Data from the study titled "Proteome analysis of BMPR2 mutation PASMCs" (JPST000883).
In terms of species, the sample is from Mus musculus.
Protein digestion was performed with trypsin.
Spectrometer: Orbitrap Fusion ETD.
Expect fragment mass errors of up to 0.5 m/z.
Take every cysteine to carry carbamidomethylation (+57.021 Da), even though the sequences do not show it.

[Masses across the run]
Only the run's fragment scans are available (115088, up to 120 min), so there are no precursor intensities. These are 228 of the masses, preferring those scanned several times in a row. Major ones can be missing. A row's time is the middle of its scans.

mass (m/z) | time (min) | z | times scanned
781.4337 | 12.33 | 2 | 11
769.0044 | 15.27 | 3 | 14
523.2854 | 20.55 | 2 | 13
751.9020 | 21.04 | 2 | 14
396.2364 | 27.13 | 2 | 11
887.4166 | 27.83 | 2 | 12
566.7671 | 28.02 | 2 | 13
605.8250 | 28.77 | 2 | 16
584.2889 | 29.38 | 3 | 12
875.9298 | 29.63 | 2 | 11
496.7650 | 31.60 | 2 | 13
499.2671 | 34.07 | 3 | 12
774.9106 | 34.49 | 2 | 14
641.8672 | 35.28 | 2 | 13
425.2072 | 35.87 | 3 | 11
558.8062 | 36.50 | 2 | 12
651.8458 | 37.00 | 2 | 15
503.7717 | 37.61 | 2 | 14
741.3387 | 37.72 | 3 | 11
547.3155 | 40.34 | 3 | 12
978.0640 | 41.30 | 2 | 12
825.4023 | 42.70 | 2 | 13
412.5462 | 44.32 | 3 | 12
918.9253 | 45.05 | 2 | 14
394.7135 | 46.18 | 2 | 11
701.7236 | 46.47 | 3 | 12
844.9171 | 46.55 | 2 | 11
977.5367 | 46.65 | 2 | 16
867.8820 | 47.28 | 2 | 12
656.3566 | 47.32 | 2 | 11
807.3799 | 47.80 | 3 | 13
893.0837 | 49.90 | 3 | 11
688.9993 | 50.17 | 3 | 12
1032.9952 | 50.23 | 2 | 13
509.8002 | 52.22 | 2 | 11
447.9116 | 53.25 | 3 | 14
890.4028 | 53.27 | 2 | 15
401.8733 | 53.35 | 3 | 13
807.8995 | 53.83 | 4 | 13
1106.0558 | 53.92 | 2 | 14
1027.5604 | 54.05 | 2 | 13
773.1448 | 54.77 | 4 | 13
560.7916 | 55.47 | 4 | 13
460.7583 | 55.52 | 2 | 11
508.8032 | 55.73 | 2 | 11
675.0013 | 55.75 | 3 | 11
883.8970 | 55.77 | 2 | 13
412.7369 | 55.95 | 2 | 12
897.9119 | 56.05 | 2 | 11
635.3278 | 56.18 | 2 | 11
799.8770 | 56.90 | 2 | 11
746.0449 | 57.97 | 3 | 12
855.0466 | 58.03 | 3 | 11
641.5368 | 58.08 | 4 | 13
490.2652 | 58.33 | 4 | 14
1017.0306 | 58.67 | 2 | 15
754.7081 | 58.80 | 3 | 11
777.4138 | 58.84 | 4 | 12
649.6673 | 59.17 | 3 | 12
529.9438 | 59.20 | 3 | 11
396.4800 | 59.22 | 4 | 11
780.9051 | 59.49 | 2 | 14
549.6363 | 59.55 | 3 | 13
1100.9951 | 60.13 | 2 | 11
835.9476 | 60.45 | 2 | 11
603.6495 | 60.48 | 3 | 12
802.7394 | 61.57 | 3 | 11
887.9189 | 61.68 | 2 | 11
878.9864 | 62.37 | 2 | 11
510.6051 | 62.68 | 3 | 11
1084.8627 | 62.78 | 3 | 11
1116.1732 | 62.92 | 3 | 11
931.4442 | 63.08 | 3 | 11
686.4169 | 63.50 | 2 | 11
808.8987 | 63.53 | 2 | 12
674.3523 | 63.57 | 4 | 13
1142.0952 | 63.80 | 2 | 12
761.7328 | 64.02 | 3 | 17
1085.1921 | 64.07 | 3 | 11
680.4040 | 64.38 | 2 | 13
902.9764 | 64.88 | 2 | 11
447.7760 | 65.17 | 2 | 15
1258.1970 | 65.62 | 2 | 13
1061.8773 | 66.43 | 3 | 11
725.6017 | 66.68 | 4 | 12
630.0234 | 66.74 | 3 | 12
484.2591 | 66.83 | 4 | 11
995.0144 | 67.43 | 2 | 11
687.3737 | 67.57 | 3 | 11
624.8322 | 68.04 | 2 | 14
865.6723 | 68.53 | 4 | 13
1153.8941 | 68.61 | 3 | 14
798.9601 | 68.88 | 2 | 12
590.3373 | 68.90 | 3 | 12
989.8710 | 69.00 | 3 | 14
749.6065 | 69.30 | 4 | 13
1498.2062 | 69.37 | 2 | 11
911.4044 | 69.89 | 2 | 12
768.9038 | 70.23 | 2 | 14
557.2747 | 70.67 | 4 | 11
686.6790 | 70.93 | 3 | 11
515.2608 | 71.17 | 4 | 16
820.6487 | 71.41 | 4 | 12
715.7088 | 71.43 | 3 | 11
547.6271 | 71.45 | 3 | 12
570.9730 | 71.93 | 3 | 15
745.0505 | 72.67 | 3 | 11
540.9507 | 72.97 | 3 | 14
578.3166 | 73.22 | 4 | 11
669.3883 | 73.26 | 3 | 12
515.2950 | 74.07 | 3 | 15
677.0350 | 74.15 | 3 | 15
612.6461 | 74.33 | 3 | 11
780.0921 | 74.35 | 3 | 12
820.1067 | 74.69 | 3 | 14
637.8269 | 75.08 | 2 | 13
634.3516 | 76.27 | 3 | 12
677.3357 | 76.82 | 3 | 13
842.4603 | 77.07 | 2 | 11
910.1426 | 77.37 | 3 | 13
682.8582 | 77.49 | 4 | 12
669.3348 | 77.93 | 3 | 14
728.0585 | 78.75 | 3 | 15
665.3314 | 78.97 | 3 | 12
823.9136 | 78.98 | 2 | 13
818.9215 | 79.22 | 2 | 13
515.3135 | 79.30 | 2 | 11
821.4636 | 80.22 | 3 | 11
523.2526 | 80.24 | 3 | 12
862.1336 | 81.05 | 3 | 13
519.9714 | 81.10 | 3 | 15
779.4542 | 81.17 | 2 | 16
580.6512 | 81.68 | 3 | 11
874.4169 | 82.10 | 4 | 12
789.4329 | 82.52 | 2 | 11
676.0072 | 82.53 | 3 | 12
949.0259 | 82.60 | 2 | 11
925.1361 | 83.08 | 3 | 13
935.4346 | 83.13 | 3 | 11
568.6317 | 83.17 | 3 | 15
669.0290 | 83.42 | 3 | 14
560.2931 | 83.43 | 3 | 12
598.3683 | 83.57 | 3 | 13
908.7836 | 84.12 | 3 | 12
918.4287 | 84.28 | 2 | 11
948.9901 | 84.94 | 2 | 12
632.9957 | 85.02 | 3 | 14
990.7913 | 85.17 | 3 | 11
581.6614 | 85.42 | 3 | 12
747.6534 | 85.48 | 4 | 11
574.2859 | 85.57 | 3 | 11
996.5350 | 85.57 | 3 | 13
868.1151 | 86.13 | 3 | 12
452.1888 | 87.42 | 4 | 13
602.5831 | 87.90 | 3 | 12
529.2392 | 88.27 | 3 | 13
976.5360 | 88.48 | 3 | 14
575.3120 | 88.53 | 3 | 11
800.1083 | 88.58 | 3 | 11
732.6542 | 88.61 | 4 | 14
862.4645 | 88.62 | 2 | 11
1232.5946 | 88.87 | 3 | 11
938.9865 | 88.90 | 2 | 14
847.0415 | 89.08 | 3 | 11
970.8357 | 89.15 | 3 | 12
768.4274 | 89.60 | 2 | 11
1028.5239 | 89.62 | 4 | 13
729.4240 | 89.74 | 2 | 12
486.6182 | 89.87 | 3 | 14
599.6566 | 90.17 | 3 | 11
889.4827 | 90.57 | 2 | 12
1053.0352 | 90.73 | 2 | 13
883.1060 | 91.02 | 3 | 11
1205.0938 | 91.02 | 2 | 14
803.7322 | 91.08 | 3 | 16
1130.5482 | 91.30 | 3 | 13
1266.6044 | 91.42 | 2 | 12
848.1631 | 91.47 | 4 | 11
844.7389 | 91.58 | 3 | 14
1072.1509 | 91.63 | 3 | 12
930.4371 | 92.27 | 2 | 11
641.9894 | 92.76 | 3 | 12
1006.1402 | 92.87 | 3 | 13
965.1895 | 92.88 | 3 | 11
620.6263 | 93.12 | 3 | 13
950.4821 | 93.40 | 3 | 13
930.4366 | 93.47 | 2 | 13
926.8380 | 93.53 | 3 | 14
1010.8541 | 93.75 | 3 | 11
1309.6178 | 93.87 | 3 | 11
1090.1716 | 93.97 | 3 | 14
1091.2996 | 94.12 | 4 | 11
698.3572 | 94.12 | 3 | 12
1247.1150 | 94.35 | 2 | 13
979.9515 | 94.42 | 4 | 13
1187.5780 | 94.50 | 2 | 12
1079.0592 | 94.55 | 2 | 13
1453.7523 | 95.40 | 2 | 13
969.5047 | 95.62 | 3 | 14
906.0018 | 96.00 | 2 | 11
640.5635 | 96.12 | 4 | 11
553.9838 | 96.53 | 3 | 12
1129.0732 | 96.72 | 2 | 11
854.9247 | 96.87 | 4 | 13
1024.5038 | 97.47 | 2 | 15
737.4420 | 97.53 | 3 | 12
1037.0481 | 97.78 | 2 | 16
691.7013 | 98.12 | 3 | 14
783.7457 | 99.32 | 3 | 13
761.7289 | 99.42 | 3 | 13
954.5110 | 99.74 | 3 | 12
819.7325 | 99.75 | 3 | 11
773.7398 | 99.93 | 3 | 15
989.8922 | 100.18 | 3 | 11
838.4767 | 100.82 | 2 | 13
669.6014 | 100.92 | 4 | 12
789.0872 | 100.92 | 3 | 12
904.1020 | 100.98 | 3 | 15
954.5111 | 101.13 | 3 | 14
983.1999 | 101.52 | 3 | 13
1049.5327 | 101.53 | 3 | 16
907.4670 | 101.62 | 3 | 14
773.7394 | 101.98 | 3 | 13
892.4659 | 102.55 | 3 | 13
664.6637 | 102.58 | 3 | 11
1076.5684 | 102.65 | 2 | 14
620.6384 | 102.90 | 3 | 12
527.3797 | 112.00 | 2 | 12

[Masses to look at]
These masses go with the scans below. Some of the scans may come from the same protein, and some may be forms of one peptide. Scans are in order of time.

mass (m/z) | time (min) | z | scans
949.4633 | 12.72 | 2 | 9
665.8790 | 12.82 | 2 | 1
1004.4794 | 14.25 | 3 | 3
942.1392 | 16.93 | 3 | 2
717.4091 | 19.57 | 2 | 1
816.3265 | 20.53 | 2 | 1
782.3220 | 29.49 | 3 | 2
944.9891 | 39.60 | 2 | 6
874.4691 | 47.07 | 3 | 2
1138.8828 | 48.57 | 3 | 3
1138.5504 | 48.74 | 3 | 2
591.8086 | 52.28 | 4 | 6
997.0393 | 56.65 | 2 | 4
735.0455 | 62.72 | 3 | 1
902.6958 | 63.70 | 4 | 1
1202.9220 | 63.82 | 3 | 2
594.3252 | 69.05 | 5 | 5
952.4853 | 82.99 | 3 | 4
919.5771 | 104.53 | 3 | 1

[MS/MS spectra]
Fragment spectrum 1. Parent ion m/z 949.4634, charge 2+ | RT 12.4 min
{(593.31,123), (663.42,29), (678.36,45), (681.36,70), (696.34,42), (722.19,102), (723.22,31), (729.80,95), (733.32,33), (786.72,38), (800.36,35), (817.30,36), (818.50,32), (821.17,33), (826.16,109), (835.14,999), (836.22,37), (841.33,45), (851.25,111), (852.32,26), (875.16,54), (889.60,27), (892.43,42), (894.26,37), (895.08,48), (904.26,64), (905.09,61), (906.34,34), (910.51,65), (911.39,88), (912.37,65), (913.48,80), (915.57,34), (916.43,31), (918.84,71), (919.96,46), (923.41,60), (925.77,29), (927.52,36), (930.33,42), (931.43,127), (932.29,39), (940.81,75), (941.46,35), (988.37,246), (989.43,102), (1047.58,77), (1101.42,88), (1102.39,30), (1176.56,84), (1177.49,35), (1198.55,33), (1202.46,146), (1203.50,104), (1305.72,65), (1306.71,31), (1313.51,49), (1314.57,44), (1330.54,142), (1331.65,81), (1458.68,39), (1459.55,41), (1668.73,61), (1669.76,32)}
Peak identities:
593.31: y5
722.19: y6 +E
851.25: y7 +E
988.37: y8 +H
1101.42: y9 +I
1202.46: y10 +T
1330.54: y11 +Q
1458.68: y12 +K
729.80: y12^2
1668.73: y14 +PL
835.14: y14^2
696.34: b6
910.51: b8 +TI
1047.58: b9 +H
1176.56: b10 +E
1305.72: b11 +E
1313.51: y11-17
678.36: b6-18
892.43: b8-18
723.22: y6 iso1
852.32: y7 iso1
989.43: y8 iso1
1102.39: y9 iso1
1177.49: b10 iso1
1203.50: y10 iso1
1306.71: b11 iso1
1314.57: y11-17 iso1
1331.65: y11 iso1
1459.55: y12 iso1
1669.76: y14 iso1
First choice: TQPLKQTIHEEGCNSR
Assignment confidence: 0.99
From: Gremlin-1 (Grem1, O70326)

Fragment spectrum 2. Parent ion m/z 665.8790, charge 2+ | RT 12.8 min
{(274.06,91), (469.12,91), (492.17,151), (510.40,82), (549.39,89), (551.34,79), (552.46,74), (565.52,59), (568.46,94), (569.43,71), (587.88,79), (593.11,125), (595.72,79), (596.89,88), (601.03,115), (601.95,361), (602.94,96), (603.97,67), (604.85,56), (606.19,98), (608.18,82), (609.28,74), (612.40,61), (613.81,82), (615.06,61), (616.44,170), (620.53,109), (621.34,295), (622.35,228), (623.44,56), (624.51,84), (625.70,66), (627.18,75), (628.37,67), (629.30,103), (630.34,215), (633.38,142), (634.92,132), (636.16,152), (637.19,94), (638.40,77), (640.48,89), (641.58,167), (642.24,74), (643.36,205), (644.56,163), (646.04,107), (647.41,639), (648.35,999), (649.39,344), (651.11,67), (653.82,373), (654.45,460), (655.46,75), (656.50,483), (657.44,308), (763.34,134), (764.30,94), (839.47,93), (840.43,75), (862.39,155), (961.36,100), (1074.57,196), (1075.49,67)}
Peak identities:
492.17: y5
763.34: y8 +VGD
862.39: y9 +V
961.36: y10 +V
1074.57: y11 +L
601.95: y12^2 +K
469.12: b4
568.46: b5 +V
839.47: b8 +VGD
551.34: b5-17
656.50: prec-18^2
1075.49: y11 iso1
First choice: KKLVVVGDGACGK
Assignment confidence: 0.99
From: Rho-related GTP-binding protein RhoB (Rhob, P62746)

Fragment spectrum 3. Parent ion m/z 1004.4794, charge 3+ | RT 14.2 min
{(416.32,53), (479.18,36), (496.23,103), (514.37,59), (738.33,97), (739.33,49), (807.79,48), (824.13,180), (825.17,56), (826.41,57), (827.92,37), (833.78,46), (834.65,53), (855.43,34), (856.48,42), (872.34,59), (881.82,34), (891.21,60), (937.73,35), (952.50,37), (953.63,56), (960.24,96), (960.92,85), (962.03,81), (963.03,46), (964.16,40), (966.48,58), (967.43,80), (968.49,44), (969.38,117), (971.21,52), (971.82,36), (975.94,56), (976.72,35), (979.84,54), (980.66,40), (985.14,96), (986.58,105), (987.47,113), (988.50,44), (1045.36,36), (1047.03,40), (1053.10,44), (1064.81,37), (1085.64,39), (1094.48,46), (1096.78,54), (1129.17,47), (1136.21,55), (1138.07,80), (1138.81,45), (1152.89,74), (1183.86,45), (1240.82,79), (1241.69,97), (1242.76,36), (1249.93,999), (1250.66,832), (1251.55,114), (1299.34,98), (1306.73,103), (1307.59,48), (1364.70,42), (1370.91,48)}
Peak identities:
416.32: y4
738.33: y7 +PPQ
953.63: y9 +QS
1249.93: y23^2
514.37: b6
496.23: b6-18
739.33: y7 iso1
First choice: GSQGAIPPPDKAQHNDSEQTQSPPQPGSR
Assignment confidence: 0.90
From: Gremlin-1 (Grem1, O70326)

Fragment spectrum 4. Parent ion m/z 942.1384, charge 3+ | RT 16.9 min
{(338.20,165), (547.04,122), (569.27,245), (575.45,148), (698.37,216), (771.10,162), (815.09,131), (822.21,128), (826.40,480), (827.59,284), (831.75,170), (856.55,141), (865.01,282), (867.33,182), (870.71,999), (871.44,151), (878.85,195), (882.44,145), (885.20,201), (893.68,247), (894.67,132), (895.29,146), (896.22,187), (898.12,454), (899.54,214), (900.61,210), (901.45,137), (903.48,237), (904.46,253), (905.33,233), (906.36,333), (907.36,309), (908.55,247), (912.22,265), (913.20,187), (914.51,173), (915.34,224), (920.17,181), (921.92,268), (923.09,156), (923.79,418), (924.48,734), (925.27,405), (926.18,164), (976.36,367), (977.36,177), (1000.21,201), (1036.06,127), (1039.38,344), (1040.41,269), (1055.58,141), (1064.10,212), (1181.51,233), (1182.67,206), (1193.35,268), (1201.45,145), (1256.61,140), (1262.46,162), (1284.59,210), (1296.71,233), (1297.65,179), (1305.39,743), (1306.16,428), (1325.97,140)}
Peak identities:
569.27: y4
698.37: y5 +E
826.40: y6 +K
1039.38: y8 +NV
1296.71: y10 +EQ
771.10: y12^2 +ML
878.85: y14^2 +SE
1256.61: y21^2
1305.39: y22^2 +P
870.71: y22^3
1284.59: b12
893.68: b16^2
1000.21: b18^2 +NV
1064.10: b19^2 +K
1193.35: b21^2 +EE
1325.97: b23^2 +HQ
827.59: y6 iso1
1040.41: y8 iso1
1297.65: y10 iso1
First choice: SKPVTSRPQSSEMLEQNVKEEHQR
Assignment confidence: 0.99
From: NADH dehydrogenase (Ubiquinone) flavoprotein 3 (Ndufv3, Q91WP8)

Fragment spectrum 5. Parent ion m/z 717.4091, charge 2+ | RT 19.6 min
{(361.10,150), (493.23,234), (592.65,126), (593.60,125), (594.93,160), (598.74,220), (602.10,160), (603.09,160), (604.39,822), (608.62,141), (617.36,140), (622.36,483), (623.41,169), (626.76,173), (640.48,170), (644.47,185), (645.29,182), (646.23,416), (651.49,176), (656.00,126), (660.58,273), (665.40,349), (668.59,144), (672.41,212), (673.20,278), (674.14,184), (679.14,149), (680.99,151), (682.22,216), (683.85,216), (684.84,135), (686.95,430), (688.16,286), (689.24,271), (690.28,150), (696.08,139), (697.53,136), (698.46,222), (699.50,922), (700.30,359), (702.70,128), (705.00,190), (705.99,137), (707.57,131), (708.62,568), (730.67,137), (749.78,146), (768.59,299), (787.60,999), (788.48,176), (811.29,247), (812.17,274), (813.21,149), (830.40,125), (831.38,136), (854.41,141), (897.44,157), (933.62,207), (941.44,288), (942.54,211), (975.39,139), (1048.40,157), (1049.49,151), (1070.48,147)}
Peak identities:
361.10: y3 +LTK
604.39: y5 +KD
854.41: y7 +HL
1070.48: y9 +ES
493.23: b4
830.40: b7 +SHL
941.44: y8 or b8-17
708.62: prec-18^2
First choice: LLHESHLKDLTK
Assignment confidence: 0.99
From: Anoctamin-6 (Ano6, Q6P9J9)

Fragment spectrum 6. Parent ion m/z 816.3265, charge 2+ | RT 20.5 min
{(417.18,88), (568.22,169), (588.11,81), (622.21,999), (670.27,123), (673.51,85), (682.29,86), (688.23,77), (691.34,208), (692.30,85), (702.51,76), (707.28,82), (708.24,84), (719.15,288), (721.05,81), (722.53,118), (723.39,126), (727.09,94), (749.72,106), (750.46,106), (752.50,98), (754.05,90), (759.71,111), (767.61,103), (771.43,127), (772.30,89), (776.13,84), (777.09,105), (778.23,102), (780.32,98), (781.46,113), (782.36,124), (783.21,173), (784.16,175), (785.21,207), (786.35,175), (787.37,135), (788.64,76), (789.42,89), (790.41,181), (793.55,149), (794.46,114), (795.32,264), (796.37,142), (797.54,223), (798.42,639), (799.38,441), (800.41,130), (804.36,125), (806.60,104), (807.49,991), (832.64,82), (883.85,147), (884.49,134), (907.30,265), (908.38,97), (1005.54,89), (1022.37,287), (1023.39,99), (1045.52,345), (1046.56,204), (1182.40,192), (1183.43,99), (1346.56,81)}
Peak identities:
417.18: y3 +LER
691.34: y5 +NC
907.30: y7 +SE
1022.37: y8 +D
1182.40: y9 +C
752.50: y12^2 +GTY
707.28: b6-18
708.24: b6-17
795.32: b7-17
807.49: prec-18^2
692.30: y5 iso1
796.37: b7-17 iso1
908.38: y7 iso1
1023.39: y8 iso1
1183.43: y9 iso1
First choice: QGTYCDSENCLER
Assignment confidence: 0.99
From: Tumor necrosis factor receptor superfamily member 26 (Tnfrsf26, P83626)

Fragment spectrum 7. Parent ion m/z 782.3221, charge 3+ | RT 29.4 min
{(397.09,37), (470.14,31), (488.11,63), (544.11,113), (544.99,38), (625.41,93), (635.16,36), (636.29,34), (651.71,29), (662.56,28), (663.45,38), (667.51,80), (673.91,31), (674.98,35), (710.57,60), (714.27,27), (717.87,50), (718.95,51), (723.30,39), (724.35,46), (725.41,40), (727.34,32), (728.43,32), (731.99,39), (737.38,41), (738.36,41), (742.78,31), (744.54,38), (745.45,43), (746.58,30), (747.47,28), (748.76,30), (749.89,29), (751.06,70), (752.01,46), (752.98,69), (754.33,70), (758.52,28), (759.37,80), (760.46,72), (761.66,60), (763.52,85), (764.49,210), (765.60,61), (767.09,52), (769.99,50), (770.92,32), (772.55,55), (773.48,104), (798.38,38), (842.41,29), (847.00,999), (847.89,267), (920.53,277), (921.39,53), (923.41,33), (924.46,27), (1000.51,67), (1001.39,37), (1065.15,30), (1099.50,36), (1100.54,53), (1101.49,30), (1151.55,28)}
Peak identities:
625.41: y10^2
798.38: y13^2 +CSV
847.00: y14^2 +P
920.53: y15^2 +F
667.51: y16^3 +C
764.49: b12^2
First choice: ESECFPCSVCRDDQEEVAK
Assignment confidence: 0.99
From: Tumor necrosis factor receptor superfamily member 26 (Tnfrsf26, P83626)

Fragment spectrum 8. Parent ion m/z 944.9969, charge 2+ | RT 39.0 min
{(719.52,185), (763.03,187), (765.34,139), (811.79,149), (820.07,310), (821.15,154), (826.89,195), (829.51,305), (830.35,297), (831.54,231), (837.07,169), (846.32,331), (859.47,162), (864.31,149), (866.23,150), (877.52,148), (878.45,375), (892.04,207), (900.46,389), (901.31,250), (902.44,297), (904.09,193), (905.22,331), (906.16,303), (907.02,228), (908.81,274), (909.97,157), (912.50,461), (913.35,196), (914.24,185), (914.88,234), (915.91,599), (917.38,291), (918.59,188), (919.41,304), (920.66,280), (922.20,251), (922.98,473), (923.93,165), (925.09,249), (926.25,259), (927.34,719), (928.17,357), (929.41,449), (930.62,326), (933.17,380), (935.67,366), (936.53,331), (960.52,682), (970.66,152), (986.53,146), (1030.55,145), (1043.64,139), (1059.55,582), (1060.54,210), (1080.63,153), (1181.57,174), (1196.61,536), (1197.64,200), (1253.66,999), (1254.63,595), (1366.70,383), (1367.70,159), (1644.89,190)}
Peak identities:
846.32: y7
960.52: y8 +N
1059.55: y9 +V
1196.61: y10 +H
1253.66: y11 +G
1366.70: y12 +L
719.52: y13^2 +A
763.03: y14^2 +S
820.07: y15^2 +N
929.41: b9
935.67: prec-18^2
1060.54: y9 iso1
1197.64: y10 iso1
1254.63: y11 iso1
1367.70: y12 iso1
First choice: YSNSALGHVNSTIKELR
Assignment confidence: 0.99
From: Reticulon-4 (Rtn4, Q99P72)

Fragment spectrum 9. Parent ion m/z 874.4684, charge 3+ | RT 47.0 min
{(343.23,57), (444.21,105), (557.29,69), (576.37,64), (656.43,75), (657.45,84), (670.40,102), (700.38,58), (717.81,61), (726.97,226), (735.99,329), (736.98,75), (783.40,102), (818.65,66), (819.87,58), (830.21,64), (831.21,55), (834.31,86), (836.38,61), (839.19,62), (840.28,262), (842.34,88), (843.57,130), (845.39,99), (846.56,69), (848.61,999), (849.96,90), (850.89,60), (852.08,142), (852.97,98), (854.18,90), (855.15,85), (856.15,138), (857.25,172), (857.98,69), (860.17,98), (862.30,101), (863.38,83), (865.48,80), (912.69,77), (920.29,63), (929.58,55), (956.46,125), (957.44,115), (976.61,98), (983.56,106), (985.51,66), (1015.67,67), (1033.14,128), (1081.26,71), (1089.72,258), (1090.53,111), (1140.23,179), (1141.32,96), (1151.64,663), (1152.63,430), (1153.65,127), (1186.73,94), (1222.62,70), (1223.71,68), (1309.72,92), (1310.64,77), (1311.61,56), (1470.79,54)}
Peak identities:
343.23: y3 +PAR
444.21: y4 +T
557.29: y5 +L
670.40: y6 +L
783.40: y7 +I
983.56: y9 +AE
1151.64: y11 +PA
576.37: y11^2
1222.62: y12 +A
1309.72: y13 +S
818.65: y17^2
700.38: b7
842.34: b9 +AA
929.58: b10 +S
1470.79: b17
735.99: b17^2
976.61: b22^2
1033.14: b23^2 +L
1089.72: b24^2 +L
1140.23: b25^2 +T
726.97: b17-18^2 or b24^3
1152.63: y11 iso1
1223.71: y12 iso1
1310.64: y13 iso1
First choice: ADKADKAAASGPASASAPAAEILLTPAR
Assignment confidence: 0.99
From: Integral membrane protein 2C (Itm2c, Q91VK4)

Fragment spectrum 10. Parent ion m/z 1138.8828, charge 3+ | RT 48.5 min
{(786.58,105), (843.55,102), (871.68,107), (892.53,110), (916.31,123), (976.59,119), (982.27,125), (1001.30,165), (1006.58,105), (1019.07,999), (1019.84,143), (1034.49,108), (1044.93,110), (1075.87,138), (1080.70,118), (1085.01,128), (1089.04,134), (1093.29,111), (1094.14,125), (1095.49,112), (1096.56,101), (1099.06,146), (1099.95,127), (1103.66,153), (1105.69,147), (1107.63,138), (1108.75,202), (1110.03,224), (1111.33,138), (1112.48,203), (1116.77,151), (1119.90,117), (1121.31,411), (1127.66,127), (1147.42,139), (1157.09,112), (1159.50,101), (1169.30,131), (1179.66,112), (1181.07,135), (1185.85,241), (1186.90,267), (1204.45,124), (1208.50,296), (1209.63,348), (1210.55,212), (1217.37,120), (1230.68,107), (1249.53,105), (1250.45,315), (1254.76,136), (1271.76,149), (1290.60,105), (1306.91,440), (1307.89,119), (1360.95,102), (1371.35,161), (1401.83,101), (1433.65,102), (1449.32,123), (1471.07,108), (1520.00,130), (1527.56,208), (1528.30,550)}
Peak identities:
1208.50: y12
1185.85: y24^2
1249.53: y25^2 +Q
916.31: b9
1103.66: b22^2
1527.56: y30^2 or b31^2
First choice: GSSEPDTEIQSGGGTEVYVLAKPSPPEVSGPADR selected as M+1
Assignment confidence: 0.25
From: Tyrosine-protein phosphatase non-receptor type substrate 1 (Sirpa, P97797), if the peptide is right

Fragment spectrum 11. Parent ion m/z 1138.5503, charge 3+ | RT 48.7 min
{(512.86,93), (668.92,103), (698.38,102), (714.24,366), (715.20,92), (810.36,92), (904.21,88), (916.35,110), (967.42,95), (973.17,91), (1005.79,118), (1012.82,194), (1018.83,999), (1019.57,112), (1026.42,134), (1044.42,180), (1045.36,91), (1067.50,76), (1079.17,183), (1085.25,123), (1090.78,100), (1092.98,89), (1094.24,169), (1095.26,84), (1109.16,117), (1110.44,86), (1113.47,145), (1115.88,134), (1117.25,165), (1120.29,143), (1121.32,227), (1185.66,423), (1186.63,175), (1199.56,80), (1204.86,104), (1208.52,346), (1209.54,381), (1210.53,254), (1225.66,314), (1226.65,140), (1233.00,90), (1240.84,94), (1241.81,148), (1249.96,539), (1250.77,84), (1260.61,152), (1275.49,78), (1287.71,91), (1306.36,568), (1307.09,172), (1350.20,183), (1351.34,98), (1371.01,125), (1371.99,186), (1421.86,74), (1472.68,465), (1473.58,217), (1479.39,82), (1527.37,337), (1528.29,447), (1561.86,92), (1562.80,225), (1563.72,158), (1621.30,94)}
Peak identities:
512.86: y10^2
1208.52: y12 +PS
668.92: y13^2 +K
1085.25: y21^2
1185.66: y24^2 +SGG
1249.96: y25^2 +Q
1306.36: y26^2 +I
1371.01: y27^2 +E
1018.83: y30^3 +PDT
1090.78: y32^3 +SE
916.35: b9
1044.42: b10 +Q
1562.80: b32^2
1026.42: b10-18
1113.47: b11-18 or y22^2
1527.37: y30^2 or b31^2
1045.36: b10 iso1
First choice: GSSEPDTEIQSGGGTEVYVLAKPSPPEVSGPADR
Assignment confidence: 0.90
From: Tyrosine-protein phosphatase non-receptor type substrate 1 (Sirpa, P97797)

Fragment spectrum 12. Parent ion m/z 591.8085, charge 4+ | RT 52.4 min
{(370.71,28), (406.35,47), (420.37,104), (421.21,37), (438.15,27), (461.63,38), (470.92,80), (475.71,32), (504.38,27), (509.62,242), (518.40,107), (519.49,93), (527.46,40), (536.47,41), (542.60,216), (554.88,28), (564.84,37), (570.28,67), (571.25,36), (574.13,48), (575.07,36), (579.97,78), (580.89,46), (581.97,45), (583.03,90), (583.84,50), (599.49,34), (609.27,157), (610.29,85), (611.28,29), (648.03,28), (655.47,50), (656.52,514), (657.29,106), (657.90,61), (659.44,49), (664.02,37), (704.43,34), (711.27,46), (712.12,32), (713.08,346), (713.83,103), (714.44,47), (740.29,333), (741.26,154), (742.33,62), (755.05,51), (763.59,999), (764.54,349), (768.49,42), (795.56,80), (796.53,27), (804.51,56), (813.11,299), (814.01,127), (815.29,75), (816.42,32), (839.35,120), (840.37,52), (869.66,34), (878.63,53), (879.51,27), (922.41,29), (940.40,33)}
Peak identities:
570.28: y5
656.52: y11^2
763.59: y13^2 +TL
509.62: y13^3
813.11: y14^2 +V
542.60: y14^3
609.27: b5
740.29: b6 +M
839.35: b7 +V
420.37: b7^2
713.08: y12^2 or b12^2
741.26: b6 iso1
840.37: b7 iso1
First choice: KFTTMMVTLNCPELQPPTKK
Assignment confidence: 0.99
From: Gremlin-1 (Grem1, O70326)

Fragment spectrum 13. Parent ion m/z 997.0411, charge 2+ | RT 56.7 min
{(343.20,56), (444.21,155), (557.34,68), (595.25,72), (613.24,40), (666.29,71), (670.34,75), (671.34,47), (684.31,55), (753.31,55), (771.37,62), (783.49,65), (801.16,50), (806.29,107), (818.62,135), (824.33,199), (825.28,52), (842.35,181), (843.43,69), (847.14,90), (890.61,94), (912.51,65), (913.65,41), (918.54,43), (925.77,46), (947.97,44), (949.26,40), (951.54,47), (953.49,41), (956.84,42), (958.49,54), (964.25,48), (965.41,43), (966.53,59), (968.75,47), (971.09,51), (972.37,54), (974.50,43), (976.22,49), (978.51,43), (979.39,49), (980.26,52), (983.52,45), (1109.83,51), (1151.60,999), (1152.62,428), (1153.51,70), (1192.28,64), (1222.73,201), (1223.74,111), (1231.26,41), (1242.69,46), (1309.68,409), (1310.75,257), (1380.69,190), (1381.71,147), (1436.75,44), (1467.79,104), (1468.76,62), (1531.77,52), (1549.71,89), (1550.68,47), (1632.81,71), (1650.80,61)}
Relative to scan 9, the neutral mass is about 628.32 Da lighter. Recurring here: that scan's y5, y6, y7, y9, y11, y12, y13 and y17^2. Moved by the same mass: that scan's b17 to 842.35 (b11 here).
Peak identities:
343.20: y3 +PAR
444.21: y4 +T
557.34: y5 +L
670.34: y6 +L
783.49: y7 +I
912.51: y8 +E
983.52: y9 +A
1151.60: y11 +PA
1222.73: y12 +A
1309.68: y13 +S
1380.69: y14 +A
1467.79: y15 +S
818.62: y17^2 +PA
847.14: y18^2 +G
890.61: y19^2 +S
613.24: b8
684.31: b9 +A
771.37: b10 +S
842.35: b11 +A
1436.75: b17
1549.71: b18 +L
1650.80: b19 +T
966.53: y9-17
595.25: b8-18
666.29: b9-18
753.31: b10-18
824.33: b11-18
1531.77: b18-18
1632.81: b19-18
825.28: b11-18 iso1
843.43: b11 iso1
913.65: y8 iso1
1152.62: y11 iso1
1223.74: y12 iso1
1310.75: y13 iso1
1381.71: y14 iso1
1468.76: y15 iso1
1550.68: b18 iso1
First choice: AAASGPASASAPAAEILLTPAR
Assignment confidence: 0.99
From: Integral membrane protein 2C (Itm2c, Q91VK4)

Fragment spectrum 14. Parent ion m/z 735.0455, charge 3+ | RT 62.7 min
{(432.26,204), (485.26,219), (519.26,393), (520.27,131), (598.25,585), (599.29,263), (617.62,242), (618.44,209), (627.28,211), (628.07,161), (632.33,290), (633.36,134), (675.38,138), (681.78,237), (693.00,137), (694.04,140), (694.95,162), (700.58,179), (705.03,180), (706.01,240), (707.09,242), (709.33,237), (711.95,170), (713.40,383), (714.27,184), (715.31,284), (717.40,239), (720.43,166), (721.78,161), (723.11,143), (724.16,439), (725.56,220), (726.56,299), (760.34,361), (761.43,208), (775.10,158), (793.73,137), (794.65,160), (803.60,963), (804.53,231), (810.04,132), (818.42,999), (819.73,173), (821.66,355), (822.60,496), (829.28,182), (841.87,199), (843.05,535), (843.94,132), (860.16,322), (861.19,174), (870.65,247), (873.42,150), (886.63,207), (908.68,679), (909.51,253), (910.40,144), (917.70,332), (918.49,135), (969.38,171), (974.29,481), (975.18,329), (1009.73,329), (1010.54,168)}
Peak identities:
432.26: y4
519.26: y5 +S
632.33: y6 +I
760.34: y7 +Q
873.42: y8 +I
775.10: y14^2
803.60: y15^2 +G
860.16: y16^2 +I
598.25: b5
969.38: b9
843.05: b15^2
886.63: b16^2 +S
713.40: b13-18^2
627.28: a6
520.27: y5 iso1
599.29: b5 iso1
633.36: y6 iso1
761.43: y7 iso1
First choice: NLQEIGGPCPYTIQISSLGR
Assignment confidence: 0.99
From: Alpha-galactosidase A (Gla, P51569)

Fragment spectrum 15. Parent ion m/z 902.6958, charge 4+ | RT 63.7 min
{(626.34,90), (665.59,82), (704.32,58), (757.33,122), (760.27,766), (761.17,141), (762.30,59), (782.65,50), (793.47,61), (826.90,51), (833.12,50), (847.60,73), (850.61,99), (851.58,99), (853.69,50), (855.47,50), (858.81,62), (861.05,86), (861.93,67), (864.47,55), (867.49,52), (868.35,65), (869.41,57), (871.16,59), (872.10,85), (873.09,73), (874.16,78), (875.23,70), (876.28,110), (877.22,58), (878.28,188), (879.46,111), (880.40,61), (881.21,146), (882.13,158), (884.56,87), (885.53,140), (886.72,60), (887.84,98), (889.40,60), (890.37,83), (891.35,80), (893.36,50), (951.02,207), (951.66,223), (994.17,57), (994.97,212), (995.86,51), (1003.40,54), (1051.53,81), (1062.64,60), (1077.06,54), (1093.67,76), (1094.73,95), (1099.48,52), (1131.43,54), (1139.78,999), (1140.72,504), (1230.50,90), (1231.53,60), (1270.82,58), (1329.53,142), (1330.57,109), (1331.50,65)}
Peak identities:
885.53: y17^2
1062.64: y21^2
1139.78: y23^2 +PG
760.27: y23^3
951.02: y29^3
626.34: b6
757.33: b7 +M
1099.48: b11
1230.50: b12 +M
1329.53: b13 +V
1231.53: b12 iso1
1330.57: b13 iso1
First choice: IQDVGLMPMGGMVPGPVSAAAPASEAAEEEDVPKQK selected as M+1
Assignment confidence: 0.75
From: Large ribosomal subunit protein bL12m (Mrpl12, Q9DB15), if the peptide is right

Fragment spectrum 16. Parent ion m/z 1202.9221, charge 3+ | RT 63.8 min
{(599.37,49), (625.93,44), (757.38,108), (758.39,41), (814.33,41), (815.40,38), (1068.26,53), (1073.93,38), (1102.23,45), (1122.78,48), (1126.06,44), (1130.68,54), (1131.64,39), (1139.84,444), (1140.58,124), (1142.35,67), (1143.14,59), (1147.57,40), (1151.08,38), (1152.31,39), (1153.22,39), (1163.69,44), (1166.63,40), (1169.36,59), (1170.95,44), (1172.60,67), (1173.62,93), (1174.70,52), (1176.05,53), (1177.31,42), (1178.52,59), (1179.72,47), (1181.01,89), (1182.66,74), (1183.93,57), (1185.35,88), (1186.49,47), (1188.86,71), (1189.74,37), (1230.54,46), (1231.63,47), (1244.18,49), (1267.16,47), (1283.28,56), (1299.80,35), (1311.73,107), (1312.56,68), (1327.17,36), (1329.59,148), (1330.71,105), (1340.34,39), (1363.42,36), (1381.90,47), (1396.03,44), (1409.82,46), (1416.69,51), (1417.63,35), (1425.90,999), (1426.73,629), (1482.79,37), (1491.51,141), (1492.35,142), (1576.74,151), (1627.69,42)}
Peak identities:
599.37: y5
1172.60: y10
1627.69: y15
1139.84: y23^2
1283.28: y26^2 +GMV
1311.73: y27^2 +G
1425.90: y29^2 +PM
1491.51: y30^2 +M
1576.74: y32^2 +GL
757.38: b7
1230.54: b12
1329.59: b13 +V
1182.66: b25^2
1173.62: b25-18^2
758.39: b7 iso1
1330.71: b13 iso1
First choice: IQDVGLMPMGGMVPGPVSAAAPASEAAEEEDVPKQK
Assignment confidence: 0.90
From: Large ribosomal subunit protein bL12m (Mrpl12, Q9DB15)

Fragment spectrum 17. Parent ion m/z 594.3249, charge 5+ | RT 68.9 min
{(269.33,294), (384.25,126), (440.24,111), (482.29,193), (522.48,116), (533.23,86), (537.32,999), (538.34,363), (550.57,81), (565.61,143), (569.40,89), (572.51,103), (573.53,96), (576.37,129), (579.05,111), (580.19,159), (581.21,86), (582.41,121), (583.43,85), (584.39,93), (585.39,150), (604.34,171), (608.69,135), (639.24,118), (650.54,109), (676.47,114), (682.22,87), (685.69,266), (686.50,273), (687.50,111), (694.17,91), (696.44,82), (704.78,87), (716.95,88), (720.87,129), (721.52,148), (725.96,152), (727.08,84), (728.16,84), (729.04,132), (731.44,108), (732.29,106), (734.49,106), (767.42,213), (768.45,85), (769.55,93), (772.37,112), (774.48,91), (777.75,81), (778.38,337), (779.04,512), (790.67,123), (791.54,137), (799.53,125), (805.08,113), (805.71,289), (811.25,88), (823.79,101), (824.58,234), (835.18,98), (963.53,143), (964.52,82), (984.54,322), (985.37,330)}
Peak identities:
440.24: y4
537.32: y5 +P
799.53: y15^2
835.18: y16^2 +A
696.44: b8
767.42: b9 +A
384.25: b9^2
963.53: b11 +PV
482.29: b11^2
650.54: b15^2
734.49: b17^2 +AP
768.45: b9 iso1
964.52: b11 iso1
First choice: KPAAGLSAAPVPPAAAPLLDFSSDSVPPAPR
Assignment confidence: 0.90
From: Reticulon-4 (Rtn4, Q99P72)

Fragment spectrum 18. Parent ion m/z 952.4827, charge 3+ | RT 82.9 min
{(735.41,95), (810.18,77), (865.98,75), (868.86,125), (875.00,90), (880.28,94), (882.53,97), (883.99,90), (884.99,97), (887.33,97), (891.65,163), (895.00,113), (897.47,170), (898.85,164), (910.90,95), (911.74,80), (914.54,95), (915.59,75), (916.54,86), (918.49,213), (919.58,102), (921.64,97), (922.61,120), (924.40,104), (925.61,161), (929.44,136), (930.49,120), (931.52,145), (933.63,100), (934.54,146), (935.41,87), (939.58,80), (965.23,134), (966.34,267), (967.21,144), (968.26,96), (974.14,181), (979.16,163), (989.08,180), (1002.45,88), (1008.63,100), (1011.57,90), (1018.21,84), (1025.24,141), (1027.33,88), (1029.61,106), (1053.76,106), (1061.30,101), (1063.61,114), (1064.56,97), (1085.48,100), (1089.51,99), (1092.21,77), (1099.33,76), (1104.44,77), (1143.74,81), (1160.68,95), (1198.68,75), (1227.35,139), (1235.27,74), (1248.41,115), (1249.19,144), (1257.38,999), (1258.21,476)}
Peak identities:
735.41: y6
934.54: y8 +QA
1063.61: y9 +E
895.00: y16^2
989.08: y18^2 +TS
1053.76: y19^2 +E
1257.38: y22^2 +PYF
1061.30: b19^2
1198.68: b21^2 +FQ
1249.19: b22^2 +T
935.41: y8 iso1
1064.56: y9 iso1
First choice: N(+0.98)NIPYFETSAKEAINVEQAFQTIAR
Assignment confidence: 0.30
Could also be: NN(+0.98)IPYFETSAKEAINVEQAFQTIAR (prob. 0.20); NNIPYFETSAKEAINVEQAFQTIAR selected as M+1 (prob. 0.15)
From: Ras-related protein Rab-7a (Rab7a, P51150), if the peptide is right

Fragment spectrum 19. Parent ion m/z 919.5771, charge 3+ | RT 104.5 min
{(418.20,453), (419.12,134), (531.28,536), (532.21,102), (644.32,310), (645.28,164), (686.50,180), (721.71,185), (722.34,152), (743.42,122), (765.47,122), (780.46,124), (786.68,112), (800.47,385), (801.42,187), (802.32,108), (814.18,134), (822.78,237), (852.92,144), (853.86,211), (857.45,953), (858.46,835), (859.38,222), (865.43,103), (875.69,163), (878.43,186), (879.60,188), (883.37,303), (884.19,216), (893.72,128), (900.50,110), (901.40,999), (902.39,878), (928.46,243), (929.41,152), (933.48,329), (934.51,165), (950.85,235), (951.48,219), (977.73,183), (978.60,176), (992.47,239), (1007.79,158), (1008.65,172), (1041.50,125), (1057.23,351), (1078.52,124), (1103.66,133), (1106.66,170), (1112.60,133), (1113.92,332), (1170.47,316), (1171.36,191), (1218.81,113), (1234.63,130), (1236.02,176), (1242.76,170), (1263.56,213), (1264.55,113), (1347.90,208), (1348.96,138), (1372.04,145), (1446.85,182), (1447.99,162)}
Peak identities:
418.20: y3 +WGR
531.28: y4 +L
644.32: y5 +L
743.42: y6 +V
800.47: y7 +G
857.45: y8 +G
928.46: y9 +A
1041.50: y10 +I
1112.60: y11 +A
1242.76: y25^2
951.48: b10
1008.65: b11 +G
1234.63: b13 +LL
1347.90: b14 +L
1446.85: b15 +V
950.85: b20^2
1007.79: b22^2 +GG
1057.23: b23^2 +V
1113.92: b24^2 +L
1170.47: b25^2 +L
1263.56: b26^2 +W
933.48: b10-18
1103.66: b12-18
814.18: b17-18^2
419.12: y3 iso1
532.21: y4 iso1
645.28: y5 iso1
801.42: y7 iso1
929.41: y9 iso1
934.51: b10-18 iso1
1348.96: b14 iso1
1447.99: b15 iso1
First choice: SSVPVVGIVLGLLLVVVAIAGGVLLWGR
Assignment confidence: 0.99
From: IgG receptor FcRn large subunit p51 (Fcgrt, Q61559)

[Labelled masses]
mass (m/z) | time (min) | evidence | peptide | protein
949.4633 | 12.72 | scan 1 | TQPLKQTIHEEGCNSR | Grem1
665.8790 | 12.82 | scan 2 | KKLVVVGDGACGK | Rhob
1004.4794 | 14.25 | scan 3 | GSQGAIPPPDKAQHNDSEQTQSPPQPGSR | Grem1
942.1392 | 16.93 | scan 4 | SKPVTSRPQSSEMLEQNVKEEHQR | Ndufv3
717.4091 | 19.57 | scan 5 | LLHESHLKDLTK | Ano6
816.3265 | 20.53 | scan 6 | QGTYCDSENCLER | Tnfrsf26
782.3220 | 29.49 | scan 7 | ESECFPCSVCRDDQEEVAK | Tnfrsf26
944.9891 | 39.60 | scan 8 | YSNSALGHVNSTIKELR | Rtn4
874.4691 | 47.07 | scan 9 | ADKADKAAASGPASASAPAAEILLTPAR | Itm2c
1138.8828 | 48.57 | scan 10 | GSSEPDTEIQSGGGTEVYVLAKPSPPEVSGPADR selected as M+1 (only a guess) | Sirpa, if the peptide is right
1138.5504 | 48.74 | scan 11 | GSSEPDTEIQSGGGTEVYVLAKPSPPEVSGPADR | Sirpa
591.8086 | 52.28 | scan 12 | KFTTMMVTLNCPELQPPTKK | Grem1
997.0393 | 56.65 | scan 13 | AAASGPASASAPAAEILLTPAR | Itm2c
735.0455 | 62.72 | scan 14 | NLQEIGGPCPYTIQISSLGR | Gla
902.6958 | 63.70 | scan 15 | IQDVGLMPMGGMVPGPVSAAAPASEAAEEEDVPKQK selected as M+1 (uncertain) | Mrpl12, if the peptide is right
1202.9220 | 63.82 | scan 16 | IQDVGLMPMGGMVPGPVSAAAPASEAAEEEDVPKQK | Mrpl12
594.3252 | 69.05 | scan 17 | KPAAGLSAAPVPPAAAPLLDFSSDSVPPAPR | Rtn4
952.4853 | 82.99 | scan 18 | N(+0.98)NIPYFETSAKEAINVEQAFQTIAR (only a guess) | Rab7a, if the peptide is right
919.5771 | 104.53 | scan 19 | SSVPVVGIVLGLLLVVVAIAGGVLLWGR | Fcgrt

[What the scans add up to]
- Scans 1, 3 and 12: 3 peptides of Gremlin-1 (Grem1, O70326). These scans cover residues 28-56, 96-111 and 148-167 of its 184 residues.
- Scans 6 and 7: 2 peptides of Tumor necrosis factor receptor superfamily member 26 (Tnfrsf26, P83626). These scans cover residues 76-94 and 107-119 of its 204 residues.
- Scans 8 and 17: 2 peptides of Reticulon-4 (Rtn4, Q99P72). These scans cover residues 59-89 and 1061-1077 of its 1162 residues.
- Scans 9 and 13: 2 peptides of Integral membrane protein 2C (Itm2c, Q91VK4). These scans cover residues 15-42 of its 269 residues.